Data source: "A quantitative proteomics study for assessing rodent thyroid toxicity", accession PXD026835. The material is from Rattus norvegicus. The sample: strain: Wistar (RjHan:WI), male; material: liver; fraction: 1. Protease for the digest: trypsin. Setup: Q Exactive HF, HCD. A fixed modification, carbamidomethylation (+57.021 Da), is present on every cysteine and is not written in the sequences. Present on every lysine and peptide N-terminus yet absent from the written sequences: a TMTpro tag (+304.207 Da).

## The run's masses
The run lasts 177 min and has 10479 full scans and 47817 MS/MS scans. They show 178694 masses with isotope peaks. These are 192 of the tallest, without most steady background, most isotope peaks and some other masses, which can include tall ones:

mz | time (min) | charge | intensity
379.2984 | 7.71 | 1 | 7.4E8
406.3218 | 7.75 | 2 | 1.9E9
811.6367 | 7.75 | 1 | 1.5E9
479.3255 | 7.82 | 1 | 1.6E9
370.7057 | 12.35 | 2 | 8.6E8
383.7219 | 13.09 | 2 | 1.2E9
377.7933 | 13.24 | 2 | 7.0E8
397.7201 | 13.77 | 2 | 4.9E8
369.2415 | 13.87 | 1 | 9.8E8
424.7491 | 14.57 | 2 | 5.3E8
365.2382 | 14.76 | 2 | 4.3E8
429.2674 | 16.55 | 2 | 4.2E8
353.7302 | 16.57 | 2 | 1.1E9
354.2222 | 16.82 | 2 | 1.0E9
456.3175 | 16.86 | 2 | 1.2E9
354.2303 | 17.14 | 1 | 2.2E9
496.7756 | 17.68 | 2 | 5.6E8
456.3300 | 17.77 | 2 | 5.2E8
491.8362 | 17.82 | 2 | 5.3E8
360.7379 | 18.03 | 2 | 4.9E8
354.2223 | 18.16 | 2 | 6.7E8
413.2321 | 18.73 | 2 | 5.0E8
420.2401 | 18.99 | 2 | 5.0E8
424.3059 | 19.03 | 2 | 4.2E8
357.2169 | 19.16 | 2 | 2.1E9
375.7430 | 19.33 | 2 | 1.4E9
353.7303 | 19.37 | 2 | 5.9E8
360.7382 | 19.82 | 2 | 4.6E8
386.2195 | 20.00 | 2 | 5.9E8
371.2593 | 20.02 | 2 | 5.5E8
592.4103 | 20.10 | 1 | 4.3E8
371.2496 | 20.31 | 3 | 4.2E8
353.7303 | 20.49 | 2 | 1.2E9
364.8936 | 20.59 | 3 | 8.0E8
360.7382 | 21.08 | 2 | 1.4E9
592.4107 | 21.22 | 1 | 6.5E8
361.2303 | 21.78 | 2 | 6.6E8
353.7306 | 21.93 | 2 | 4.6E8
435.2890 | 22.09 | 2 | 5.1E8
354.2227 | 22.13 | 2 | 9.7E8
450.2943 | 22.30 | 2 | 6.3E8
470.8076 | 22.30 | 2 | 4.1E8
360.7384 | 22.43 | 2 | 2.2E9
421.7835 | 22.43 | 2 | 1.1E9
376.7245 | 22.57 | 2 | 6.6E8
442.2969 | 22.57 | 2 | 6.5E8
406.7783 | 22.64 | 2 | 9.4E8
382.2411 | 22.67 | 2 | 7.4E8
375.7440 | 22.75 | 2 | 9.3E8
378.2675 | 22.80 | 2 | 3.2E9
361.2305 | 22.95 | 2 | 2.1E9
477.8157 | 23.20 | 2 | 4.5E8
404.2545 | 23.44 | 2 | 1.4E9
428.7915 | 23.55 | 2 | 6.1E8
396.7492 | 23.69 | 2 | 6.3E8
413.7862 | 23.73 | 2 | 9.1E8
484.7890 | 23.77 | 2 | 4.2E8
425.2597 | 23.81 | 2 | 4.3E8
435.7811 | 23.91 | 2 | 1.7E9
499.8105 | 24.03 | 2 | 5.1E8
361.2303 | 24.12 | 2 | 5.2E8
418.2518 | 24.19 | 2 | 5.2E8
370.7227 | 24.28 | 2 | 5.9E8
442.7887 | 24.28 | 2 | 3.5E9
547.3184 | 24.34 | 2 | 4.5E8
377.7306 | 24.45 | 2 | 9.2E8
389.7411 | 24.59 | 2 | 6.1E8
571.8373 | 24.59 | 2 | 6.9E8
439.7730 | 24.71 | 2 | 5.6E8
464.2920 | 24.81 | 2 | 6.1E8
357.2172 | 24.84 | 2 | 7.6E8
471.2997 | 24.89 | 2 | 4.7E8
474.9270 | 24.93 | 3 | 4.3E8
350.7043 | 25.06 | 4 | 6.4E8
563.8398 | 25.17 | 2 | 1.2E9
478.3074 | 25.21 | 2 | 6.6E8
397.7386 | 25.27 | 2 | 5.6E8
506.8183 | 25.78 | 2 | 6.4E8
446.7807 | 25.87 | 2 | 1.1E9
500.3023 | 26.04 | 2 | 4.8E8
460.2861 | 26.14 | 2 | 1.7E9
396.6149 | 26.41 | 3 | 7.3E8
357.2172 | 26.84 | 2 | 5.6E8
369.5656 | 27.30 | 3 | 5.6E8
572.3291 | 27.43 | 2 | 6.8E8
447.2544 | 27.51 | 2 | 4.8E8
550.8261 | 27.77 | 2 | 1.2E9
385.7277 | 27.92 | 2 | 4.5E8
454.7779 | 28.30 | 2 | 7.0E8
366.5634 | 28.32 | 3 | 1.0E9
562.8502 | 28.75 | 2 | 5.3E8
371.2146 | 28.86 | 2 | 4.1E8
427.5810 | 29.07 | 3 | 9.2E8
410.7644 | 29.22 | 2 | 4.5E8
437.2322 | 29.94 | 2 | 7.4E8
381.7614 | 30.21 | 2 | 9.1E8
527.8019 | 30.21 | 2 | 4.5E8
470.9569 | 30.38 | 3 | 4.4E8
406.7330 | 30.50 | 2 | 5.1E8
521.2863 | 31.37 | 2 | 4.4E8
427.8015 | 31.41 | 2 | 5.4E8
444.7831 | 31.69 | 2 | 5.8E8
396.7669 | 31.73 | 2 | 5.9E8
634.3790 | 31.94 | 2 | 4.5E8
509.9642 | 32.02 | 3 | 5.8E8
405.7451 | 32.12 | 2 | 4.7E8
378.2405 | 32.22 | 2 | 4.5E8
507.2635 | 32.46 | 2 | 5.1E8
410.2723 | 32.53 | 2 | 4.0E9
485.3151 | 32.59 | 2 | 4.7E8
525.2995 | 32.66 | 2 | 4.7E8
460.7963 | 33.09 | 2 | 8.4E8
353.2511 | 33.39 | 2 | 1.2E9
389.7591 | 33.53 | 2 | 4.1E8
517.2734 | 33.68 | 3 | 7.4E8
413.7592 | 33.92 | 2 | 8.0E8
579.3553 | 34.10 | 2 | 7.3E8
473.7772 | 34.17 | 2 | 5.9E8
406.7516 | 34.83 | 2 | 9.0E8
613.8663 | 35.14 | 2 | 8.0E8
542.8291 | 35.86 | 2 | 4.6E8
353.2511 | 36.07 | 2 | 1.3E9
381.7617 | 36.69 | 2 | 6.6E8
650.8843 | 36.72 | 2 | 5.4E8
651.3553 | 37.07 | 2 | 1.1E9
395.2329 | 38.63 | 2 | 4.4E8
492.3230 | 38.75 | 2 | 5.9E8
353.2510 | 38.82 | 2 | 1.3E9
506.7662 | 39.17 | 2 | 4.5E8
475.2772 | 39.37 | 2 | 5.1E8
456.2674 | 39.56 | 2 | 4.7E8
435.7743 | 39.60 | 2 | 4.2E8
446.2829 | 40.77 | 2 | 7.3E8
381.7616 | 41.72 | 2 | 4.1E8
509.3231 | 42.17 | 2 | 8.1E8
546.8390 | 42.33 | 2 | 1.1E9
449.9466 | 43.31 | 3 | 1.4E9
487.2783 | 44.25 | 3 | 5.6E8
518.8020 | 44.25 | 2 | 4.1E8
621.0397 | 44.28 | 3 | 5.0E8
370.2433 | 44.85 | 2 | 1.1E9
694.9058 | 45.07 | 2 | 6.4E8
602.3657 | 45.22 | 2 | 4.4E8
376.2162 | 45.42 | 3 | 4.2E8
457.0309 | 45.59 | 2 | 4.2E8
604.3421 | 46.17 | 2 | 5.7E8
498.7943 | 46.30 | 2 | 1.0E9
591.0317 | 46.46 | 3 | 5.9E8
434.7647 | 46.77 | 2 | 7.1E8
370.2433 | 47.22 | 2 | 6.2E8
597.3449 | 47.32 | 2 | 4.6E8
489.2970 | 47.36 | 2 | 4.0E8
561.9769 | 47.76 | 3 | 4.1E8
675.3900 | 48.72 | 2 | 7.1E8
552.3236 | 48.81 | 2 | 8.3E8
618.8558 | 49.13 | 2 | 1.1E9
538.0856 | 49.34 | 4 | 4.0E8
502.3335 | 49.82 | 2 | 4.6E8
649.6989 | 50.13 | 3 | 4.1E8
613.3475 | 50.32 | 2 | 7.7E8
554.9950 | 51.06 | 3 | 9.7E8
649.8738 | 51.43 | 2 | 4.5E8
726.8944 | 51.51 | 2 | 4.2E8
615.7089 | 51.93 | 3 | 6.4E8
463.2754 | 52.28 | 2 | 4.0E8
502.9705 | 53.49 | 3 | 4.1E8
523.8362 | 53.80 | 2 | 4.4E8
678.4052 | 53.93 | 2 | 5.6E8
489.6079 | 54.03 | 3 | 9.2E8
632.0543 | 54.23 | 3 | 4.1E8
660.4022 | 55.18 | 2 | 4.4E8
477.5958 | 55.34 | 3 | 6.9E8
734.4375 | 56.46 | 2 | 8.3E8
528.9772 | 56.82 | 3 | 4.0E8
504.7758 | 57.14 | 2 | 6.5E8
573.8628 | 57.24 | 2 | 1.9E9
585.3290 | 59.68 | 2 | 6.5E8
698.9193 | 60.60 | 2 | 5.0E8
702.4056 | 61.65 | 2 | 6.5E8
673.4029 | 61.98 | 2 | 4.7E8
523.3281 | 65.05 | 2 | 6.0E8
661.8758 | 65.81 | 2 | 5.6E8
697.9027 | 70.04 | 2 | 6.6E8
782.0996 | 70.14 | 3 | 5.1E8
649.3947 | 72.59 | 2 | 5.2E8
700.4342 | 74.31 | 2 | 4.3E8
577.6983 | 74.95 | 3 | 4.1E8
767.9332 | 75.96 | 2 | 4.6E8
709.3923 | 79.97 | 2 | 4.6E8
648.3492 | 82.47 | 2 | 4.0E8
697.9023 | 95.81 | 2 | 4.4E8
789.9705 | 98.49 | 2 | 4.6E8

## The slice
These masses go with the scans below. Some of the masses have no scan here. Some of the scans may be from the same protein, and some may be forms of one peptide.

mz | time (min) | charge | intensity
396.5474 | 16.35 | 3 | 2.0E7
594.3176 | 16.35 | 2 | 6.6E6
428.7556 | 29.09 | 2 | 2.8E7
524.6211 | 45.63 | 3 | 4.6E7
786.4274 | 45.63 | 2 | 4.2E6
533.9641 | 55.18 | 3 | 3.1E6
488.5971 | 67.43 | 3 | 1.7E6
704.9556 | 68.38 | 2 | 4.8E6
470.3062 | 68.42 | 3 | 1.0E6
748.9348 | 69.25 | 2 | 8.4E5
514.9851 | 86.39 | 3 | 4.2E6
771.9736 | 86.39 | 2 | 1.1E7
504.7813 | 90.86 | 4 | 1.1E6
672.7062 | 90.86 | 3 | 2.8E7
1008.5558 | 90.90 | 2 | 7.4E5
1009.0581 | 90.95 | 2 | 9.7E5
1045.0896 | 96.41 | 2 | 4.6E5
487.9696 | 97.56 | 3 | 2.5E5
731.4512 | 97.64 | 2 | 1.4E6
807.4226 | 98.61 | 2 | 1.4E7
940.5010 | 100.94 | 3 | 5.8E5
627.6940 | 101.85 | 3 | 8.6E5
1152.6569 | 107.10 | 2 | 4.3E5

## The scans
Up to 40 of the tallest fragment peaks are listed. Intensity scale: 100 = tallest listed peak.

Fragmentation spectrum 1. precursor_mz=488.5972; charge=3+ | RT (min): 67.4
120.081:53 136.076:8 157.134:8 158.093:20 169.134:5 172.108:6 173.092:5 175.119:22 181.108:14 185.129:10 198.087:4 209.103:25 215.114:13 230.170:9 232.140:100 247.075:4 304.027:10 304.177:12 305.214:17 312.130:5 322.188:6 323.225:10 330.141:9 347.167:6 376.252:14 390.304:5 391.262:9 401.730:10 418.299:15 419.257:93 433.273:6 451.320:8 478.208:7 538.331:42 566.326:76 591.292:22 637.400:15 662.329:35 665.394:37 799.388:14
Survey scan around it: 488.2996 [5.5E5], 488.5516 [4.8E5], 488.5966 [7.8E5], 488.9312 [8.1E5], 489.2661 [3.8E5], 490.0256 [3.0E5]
Hits:
- NFVHALMDGR	very strong
Protein: Thymidine phosphorylase (Tymp, Q5FVR2)
Peaks accounted for: 120.081 = Imm-F, 157.134 = internal AL-CO, 158.093 = y1-NH3, 175.119 = y1, 181.108 = internal HA-CO, 185.129 = internal AL, 209.103 = internal HA, 215.114 = y2-NH3, 232.140 = y2, 247.075 = internal MD, 305.214 = whole tag, 322.188 = internal HAL, 330.141 = y3-NH3, 347.167 = y3, 391.262 = a1, 401.730 = b4^2, 419.257 = b1, 478.208 = y4, 538.331 = a2, 566.326 = b2, 591.292 = y5, 637.400 = a3, 662.329 = y6, 665.394 = b3, 799.388 = y7

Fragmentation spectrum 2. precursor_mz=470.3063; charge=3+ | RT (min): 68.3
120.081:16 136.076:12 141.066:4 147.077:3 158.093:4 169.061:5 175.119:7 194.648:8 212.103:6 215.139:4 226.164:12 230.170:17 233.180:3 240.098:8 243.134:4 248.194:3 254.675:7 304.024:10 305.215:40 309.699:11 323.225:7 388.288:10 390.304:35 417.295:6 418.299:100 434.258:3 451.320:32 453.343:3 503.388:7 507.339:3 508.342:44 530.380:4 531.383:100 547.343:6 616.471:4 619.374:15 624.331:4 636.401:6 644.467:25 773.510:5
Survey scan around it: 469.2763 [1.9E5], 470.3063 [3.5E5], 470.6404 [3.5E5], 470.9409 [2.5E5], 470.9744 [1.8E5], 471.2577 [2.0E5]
Hits:
- LLEIQGK	strong
- LLIEQGK	very weak
These differ by one swap of neighbours.
Protein: General transcription factor IIIC subunit 4 (Gtf3c4, A0A8I6AGY8)
Peaks accounted for, assuming the first: 215.139 = internal LE-CO, 226.164 = y1^2, 243.134 = internal LE, 254.675 = y2^2, 305.215 = whole tag, 390.304 = a1, 418.299 = b1, 451.320 = y1, 503.388 = a2, 508.342 = y2, 531.383 = b2, 619.374 = y3-NH3, 636.401 = y3, 773.510 = b4

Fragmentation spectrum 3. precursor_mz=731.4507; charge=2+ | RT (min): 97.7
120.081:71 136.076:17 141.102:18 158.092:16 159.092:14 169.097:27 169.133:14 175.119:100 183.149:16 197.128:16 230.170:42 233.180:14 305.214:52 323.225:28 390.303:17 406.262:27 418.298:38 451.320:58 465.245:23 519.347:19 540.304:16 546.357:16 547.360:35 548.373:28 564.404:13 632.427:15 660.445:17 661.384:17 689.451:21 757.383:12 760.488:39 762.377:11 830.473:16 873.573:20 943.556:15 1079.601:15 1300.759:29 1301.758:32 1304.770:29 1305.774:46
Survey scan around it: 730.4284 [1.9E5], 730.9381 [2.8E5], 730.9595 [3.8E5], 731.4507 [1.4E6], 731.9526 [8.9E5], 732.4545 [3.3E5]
Hits:
- TLLGALVLSDR	very strong
Protein: Thymidine phosphorylase (Tymp, Q5FVR2)
Peaks accounted for: 158.092 = y1-NH3, 175.119 = y1, 305.214 = whole tag, 406.262 = b1, 519.347 = b2, 632.427 = b3, 689.451 = b4, 760.488 = b5, 830.473 = y8, 873.573 = b6, 943.556 = y9

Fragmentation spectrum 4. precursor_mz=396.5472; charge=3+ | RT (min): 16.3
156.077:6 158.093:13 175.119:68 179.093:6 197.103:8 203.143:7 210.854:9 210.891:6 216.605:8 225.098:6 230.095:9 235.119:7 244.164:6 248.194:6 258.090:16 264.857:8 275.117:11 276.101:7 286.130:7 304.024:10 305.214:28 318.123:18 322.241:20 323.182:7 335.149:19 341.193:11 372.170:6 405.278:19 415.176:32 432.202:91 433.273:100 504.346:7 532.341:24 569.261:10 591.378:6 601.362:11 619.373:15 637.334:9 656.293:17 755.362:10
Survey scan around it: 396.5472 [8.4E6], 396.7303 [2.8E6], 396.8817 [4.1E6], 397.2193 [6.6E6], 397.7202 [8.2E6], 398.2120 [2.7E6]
Hits:
- QVSHPCR	very strong
Protein: Maleylacetoacetate isomerase (Gstz1, P57113)
Peaks accounted for: 158.093 = y1-NH3, 175.119 = y1, 197.103 = internal SH-CO, 216.605 = y3^2, 225.098 = internal SH, 230.095 = internal PC-CO, 235.119 = internal HP, 258.090 = internal PC, 305.214 = whole tag, 318.123 = y2-NH3, 335.149 = y2, 405.278 = a1, 415.176 = y3-NH3, 432.202 = y3, 433.273 = b1, 504.346 = a2, 532.341 = b2, 569.261 = y4, 591.378 = a3, 601.362 = b3-H2O, 619.373 = b3, 656.293 = y5, 755.362 = y6

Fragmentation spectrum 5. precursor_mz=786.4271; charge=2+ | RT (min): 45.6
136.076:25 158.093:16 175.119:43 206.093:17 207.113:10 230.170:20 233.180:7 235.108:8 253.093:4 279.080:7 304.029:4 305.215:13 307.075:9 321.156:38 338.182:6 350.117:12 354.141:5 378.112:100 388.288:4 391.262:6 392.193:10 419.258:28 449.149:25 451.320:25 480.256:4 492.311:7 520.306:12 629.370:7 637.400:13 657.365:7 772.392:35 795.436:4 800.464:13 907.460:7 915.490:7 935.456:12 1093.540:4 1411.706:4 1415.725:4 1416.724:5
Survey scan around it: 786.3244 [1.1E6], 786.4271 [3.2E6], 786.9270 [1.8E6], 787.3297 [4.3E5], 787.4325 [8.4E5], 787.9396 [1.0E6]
Hits:
- NTHDYWK	very strong
Protein: inorganic diphosphatase (Ppa1, Q499R7)
Peaks accounted for: 136.076 = Imm-Y, 305.215 = whole tag, 354.141 = internal THD, 391.262 = a1, 419.258 = b1, 451.320 = y1, 492.311 = a2, 520.306 = b2, 629.370 = a3, 637.400 = y2, 657.365 = b3, 772.392 = b4, 800.464 = y3, 907.460 = a5, 915.490 = y4, 935.456 = b5

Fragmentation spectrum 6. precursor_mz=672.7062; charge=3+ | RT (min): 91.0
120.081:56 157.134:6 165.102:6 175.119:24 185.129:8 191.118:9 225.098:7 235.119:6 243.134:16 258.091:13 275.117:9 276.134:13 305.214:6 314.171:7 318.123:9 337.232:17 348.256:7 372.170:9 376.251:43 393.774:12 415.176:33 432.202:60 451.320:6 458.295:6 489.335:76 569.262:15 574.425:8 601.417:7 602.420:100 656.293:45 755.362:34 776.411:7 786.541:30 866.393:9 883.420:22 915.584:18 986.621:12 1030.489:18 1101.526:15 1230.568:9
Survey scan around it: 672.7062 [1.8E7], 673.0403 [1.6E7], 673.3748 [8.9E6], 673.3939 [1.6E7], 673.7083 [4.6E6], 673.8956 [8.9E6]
Relative to scan 4, this peptide measures about 828.48 Da heavier. Shared peaks include scan 4's y1, y3, y4, y5 and y6.
Hits:
- ALLALEAFQVSHPCR	very strong
Protein: Maleylacetoacetate isomerase (Gstz1, P57113)
Peaks accounted for: 120.081 = Imm-F, 157.134 = internal LA-CO, 175.119 = y1, 185.129 = internal LA, 225.098 = internal SH, 235.119 = internal HP, 243.134 = internal LE, 258.091 = internal PC, 276.134 = internal FQ, 305.214 = whole tag, 314.171 = internal ALE, 318.123 = y2-NH3, 348.256 = a1, 376.251 = b1, 415.176 = y3-NH3, 432.202 = y3, 489.335 = b2, 569.262 = y4, 574.425 = a3, 602.420 = b3, 656.293 = y5, 755.362 = y6, 786.541 = b5, 866.393 = y7-NH3, 883.420 = y7, 915.584 = b6, 986.621 = b7, 1030.489 = y8, 1101.526 = y9, 1230.568 = y10

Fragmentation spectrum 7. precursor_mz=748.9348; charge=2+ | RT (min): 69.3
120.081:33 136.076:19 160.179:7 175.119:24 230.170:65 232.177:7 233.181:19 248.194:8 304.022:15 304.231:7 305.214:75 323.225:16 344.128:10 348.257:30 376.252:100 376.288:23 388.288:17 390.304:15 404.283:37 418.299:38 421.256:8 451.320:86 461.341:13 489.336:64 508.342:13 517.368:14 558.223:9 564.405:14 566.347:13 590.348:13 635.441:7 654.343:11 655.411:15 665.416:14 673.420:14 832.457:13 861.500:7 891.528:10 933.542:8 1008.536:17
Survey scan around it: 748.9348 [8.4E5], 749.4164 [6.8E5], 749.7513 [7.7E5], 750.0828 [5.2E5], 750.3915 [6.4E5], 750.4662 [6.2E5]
Hits:
- ALPMDVDK	very strong
Protein: inorganic diphosphatase (Ppa1, Q499R7)
Peaks accounted for: 305.214 = whole tag, 344.128 = internal PMD, 348.257 = a1, 376.252 = b1, 451.320 = y1, 461.341 = a2, 489.336 = b2, 558.223 = internal PMDVD, 566.347 = y2, 665.416 = y3, 832.457 = b5, 1008.536 = y6

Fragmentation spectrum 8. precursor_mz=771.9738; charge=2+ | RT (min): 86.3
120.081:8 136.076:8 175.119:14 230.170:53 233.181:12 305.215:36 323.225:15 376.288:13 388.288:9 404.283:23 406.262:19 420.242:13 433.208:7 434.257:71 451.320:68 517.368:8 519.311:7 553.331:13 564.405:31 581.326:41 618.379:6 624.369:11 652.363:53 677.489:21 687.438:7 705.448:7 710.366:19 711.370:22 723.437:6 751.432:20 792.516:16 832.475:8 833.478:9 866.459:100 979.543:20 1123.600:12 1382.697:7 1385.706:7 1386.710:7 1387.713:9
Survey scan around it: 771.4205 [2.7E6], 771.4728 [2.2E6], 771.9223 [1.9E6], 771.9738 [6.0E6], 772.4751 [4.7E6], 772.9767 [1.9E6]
Hits:
- EFAVDIIK	very strong
Protein: inorganic diphosphatase (Ppa1, Q499R7)
Peaks accounted for: 120.081 = Imm-F, 305.215 = whole tag, 406.262 = a1, 433.208 = internal FAVD, 434.257 = b1, 451.320 = y1, 553.331 = a2, 564.405 = y2, 581.326 = b2, 624.369 = a3, 652.363 = b3, 677.489 = y3, 723.437 = a4, 751.432 = b4, 792.516 = y4, 866.459 = b5, 979.543 = b6

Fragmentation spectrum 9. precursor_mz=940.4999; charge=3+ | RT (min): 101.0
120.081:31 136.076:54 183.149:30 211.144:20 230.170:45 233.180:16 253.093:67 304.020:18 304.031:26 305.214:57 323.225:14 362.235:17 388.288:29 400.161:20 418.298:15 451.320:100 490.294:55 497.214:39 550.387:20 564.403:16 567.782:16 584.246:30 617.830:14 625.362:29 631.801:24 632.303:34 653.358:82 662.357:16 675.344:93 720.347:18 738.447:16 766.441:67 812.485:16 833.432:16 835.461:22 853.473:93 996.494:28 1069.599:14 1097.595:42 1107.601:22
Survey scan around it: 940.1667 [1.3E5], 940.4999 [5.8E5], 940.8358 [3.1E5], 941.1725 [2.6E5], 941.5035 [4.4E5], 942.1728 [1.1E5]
Hits:
- GQYISPFHDVPIYADKDVF	very strong
Protein: inorganic diphosphatase (Ppa1, Q499R7)
Peaks accounted for: 120.081 = Imm-F, 136.076 = Imm-Y, 183.149 = internal PI-CO, 211.144 = internal PI, 253.093 = internal HD, 305.214 = whole tag, 362.235 = b1, 400.161 = internal FHD, 490.294 = b2, 497.214 = internal PFHD, 617.830 = b8^2, 625.362 = a3, 653.358 = b3, 675.344 = b9^2, 738.447 = a4, 766.441 = b4, 812.485 = y4, 835.461 = b5-H2O, 853.473 = b5, 1069.599 = a7, 1097.595 = b7

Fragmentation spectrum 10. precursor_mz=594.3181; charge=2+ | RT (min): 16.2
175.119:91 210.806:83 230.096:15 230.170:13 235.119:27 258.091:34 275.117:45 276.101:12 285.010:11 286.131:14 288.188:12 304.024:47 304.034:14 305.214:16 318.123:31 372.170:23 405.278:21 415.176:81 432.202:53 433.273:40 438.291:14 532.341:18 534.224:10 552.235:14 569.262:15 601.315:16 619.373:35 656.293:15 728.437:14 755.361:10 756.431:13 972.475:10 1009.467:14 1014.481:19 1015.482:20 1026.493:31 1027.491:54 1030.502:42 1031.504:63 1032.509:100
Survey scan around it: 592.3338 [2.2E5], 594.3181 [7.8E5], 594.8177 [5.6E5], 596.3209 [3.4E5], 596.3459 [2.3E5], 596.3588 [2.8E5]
The same neutral mass as scan 4, at another charge and at about the same time. Shared peaks include scan 4's b1, b2, b3, y1, y3, y4, y5 and y6.
Hits:
- QVSHPCR	very strong
Protein: Maleylacetoacetate isomerase (Gstz1, P57113)
Peaks accounted for: 175.119 = y1, 305.214 = whole tag, 318.123 = y2-NH3, 405.278 = a1, 415.176 = y3-NH3, 432.202 = y3, 433.273 = b1, 532.341 = b2, 552.235 = y4-NH3, 569.262 = y4, 619.373 = b3, 656.293 = y5, 728.437 = a4, 755.361 = y6, 756.431 = b4

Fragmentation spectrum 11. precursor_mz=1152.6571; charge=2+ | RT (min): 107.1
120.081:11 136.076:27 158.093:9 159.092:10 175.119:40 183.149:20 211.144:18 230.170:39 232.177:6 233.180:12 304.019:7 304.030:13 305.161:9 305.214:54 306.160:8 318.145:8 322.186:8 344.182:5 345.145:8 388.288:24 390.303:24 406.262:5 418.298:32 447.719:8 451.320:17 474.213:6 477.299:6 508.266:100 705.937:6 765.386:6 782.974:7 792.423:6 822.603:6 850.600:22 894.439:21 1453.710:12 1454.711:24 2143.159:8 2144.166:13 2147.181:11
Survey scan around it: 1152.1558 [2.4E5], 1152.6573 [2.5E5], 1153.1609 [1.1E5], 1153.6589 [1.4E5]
Hits:
- LKPGYLEATVDWFR selected as M+1	strong
Protein: inorganic diphosphatase (Ppa1, Q499R7)
Peaks accounted for: 120.081 = Imm-F, 136.076 = Imm-Y, 158.093 = y1-NH3, 159.092 = Imm-W, 175.119 = y1, 305.161 = y2-NH3, 305.214 = whole tag, 318.145 = internal PGY, 322.186 = y2, 390.303 = a1, 418.298 = b1, 508.266 = y3, 822.603 = a2, 850.600 = b2, 894.439 = y7, 1453.710 = y12, 1454.711 = y12 iso1

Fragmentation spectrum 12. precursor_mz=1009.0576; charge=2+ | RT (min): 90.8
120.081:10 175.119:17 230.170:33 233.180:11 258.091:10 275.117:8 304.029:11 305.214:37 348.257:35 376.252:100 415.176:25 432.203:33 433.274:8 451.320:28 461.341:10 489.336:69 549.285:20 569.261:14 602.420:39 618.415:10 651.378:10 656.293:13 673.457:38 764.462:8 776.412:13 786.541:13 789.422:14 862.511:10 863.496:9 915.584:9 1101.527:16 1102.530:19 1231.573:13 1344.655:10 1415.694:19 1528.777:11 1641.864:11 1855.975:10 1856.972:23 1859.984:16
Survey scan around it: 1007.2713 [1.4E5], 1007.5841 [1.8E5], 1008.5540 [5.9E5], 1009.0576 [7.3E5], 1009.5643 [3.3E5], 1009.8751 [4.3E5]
Hits:
- ALLALEAFQVSHPCR selected as M+1	very strong
Protein: Maleylacetoacetate isomerase (Gstz1, P57113)
Peaks accounted for: 120.081 = Imm-F, 175.119 = y1, 258.091 = internal PC, 305.214 = whole tag, 348.257 = a1, 376.252 = b1, 415.176 = y3-NH3, 432.203 = y3, 461.341 = a2, 489.336 = b2, 569.261 = y4, 602.420 = b3, 656.293 = y5, 673.457 = b4, 786.541 = b5, 915.584 = b6, 1101.527 = y9, 1102.530 = y9 iso1

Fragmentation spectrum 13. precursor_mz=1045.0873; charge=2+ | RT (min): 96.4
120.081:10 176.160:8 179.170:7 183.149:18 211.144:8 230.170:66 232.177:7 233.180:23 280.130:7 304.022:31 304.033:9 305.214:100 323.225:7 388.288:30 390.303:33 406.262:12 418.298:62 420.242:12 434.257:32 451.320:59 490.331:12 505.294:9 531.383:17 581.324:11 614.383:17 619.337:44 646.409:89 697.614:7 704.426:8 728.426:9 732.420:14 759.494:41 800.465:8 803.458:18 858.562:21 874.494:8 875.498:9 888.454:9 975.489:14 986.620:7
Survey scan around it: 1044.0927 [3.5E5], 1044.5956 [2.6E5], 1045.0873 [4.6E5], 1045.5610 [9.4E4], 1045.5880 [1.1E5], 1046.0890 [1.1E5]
Hits:
- LLDLVQQSCNYK	very strong
Protein: NHP2-like protein 1 (Snu13, P55770)
Peaks accounted for: 305.214 = whole tag, 390.303 = a1, 418.298 = b1, 451.320 = y1, 531.383 = b2, 614.383 = y2, 646.409 = b3, 728.426 = y3, 759.494 = b4, 858.562 = b5, 888.454 = y4, 975.489 = y5, 986.620 = b6

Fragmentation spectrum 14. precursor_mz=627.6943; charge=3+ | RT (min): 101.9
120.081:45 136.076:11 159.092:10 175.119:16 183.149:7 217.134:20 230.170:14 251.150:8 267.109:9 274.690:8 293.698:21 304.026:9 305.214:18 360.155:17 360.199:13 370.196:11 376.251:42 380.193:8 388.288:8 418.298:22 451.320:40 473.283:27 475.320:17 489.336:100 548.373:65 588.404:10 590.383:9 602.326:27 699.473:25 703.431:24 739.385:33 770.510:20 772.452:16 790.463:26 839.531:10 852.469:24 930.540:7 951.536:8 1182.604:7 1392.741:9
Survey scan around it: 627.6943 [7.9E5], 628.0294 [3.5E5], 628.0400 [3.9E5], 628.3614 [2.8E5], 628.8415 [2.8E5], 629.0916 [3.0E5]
Hits:
- ALPLACVLHELGAGR	very strong
Protein: Thymidine phosphorylase (Tymp, Q5FVR2)
Peaks accounted for: 175.119 = y1, 251.150 = internal LH, 267.109 = internal HE, 305.214 = whole tag, 360.199 = y4, 370.196 = y7^2, 376.251 = b1, 380.193 = internal LHE, 473.283 = y5, 489.336 = b2, 602.326 = y6, 699.473 = b4, 739.385 = y7, 770.510 = b5, 852.469 = y8, 930.540 = b6, 951.536 = y9, 1182.604 = y11, 1392.741 = y13

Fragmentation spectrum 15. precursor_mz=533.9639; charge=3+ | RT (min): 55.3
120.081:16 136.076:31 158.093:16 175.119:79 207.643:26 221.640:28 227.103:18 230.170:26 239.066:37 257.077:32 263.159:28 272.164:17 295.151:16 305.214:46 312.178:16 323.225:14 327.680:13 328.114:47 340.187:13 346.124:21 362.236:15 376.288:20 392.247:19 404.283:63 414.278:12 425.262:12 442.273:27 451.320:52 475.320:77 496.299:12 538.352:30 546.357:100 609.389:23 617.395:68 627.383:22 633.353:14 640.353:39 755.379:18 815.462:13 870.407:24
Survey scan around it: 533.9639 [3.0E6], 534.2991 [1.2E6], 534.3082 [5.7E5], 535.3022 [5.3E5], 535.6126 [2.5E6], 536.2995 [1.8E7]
Hits:
- VAAALDDGSALHR	very strong
Protein: Thymidine phosphorylase (Tymp, Q5FVR2)
Peaks accounted for: 158.093 = y1-NH3, 175.119 = y1, 295.151 = y2-NH3, 305.214 = whole tag, 312.178 = y2, 376.288 = a1, 404.283 = b1, 425.262 = y3, 475.320 = b2, 496.299 = y4, 546.357 = b3, 617.395 = b4, 640.353 = y6, 755.379 = y7, 870.407 = y8

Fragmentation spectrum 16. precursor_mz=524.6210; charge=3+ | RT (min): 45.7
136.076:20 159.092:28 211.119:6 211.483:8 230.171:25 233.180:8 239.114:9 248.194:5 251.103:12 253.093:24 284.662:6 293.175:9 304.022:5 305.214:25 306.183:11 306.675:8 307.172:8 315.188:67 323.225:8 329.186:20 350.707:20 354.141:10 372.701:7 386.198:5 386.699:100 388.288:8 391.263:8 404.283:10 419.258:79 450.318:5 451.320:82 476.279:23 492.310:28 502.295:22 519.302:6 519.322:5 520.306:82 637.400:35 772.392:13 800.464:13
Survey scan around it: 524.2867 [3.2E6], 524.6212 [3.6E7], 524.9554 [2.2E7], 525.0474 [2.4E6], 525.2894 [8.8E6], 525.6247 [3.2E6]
Same neutral mass as scan 5, in a different charge state and at about the same time. Shared peaks include that scan's b1, b2, b4, y1, y2 and y3.
Hits:
- NTHDYWK	very strong
Protein: inorganic diphosphatase (Ppa1, Q499R7)
Peaks accounted for: 136.076 = Imm-Y, 159.092 = Imm-W, 211.119 = internal TH-CO, 239.114 = internal TH, 253.093 = internal HD, 305.214 = whole tag, 329.186 = b3^2, 354.141 = internal THD, 386.699 = b4^2, 391.263 = a1, 419.258 = b1, 451.320 = y1, 492.310 = a2, 502.295 = b2-H2O, 520.306 = b2, 637.400 = y2, 772.392 = b4, 800.464 = y3

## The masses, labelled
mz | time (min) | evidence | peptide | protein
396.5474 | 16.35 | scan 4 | QVSHPCR | Gstz1
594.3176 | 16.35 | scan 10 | QVSHPCR | Gstz1
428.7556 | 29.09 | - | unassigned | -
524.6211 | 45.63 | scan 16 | NTHDYWK | Ppa1
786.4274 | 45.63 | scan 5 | NTHDYWK | Ppa1
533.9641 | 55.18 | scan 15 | VAAALDDGSALHR | Tymp
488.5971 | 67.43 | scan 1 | NFVHALMDGR | Tymp
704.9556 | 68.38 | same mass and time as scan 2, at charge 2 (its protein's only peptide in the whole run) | LLEIQGK | Gtf3c4 (rests on one peptide)
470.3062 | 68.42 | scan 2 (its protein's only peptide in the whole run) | LLEIQGK | Gtf3c4 (rests on one peptide)
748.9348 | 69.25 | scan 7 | ALPMDVDK | Ppa1
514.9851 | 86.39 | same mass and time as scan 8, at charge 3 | EFAVDIIK | Ppa1
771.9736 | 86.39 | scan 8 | EFAVDIIK | Ppa1
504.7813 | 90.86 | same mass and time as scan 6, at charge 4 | ALLALEAFQVSHPCR | Gstz1
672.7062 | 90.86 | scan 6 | ALLALEAFQVSHPCR | Gstz1
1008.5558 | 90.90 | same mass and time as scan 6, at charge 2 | ALLALEAFQVSHPCR | Gstz1
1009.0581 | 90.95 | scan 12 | ALLALEAFQVSHPCR selected as M+1 | Gstz1
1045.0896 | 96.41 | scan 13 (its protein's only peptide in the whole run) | LLDLVQQSCNYK | Snu13 (rests on one peptide)
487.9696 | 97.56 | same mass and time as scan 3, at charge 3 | TLLGALVLSDR | Tymp
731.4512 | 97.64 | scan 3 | TLLGALVLSDR | Tymp
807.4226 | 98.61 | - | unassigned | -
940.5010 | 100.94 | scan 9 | GQYISPFHDVPIYADKDVF | Ppa1
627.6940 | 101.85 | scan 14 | ALPLACVLHELGAGR | Tymp
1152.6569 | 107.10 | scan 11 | LKPGYLEATVDWFR selected as M+1 | Ppa1

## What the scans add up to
- Scans 1, 3, 14 and 15: 4 peptides of Thymidine phosphorylase (Tymp, Q5FVR2). These scans cover residues 49-58, 323-335, 387-401 and 447-457 of its 476 residues.
- Scans 4, 6, 10 and 12: 2 peptides of Maleylacetoacetate isomerase (Gstz1, P57113). These scans cover residues 192-206 of its 216 residues.
- Scans 5, 7, 8, 9, 11 and 16: 5 peptides of inorganic diphosphatase (Ppa1, Q499R7). These scans cover residues 68-86, 220-233, 256-270 and 317-324 of its 331 residues.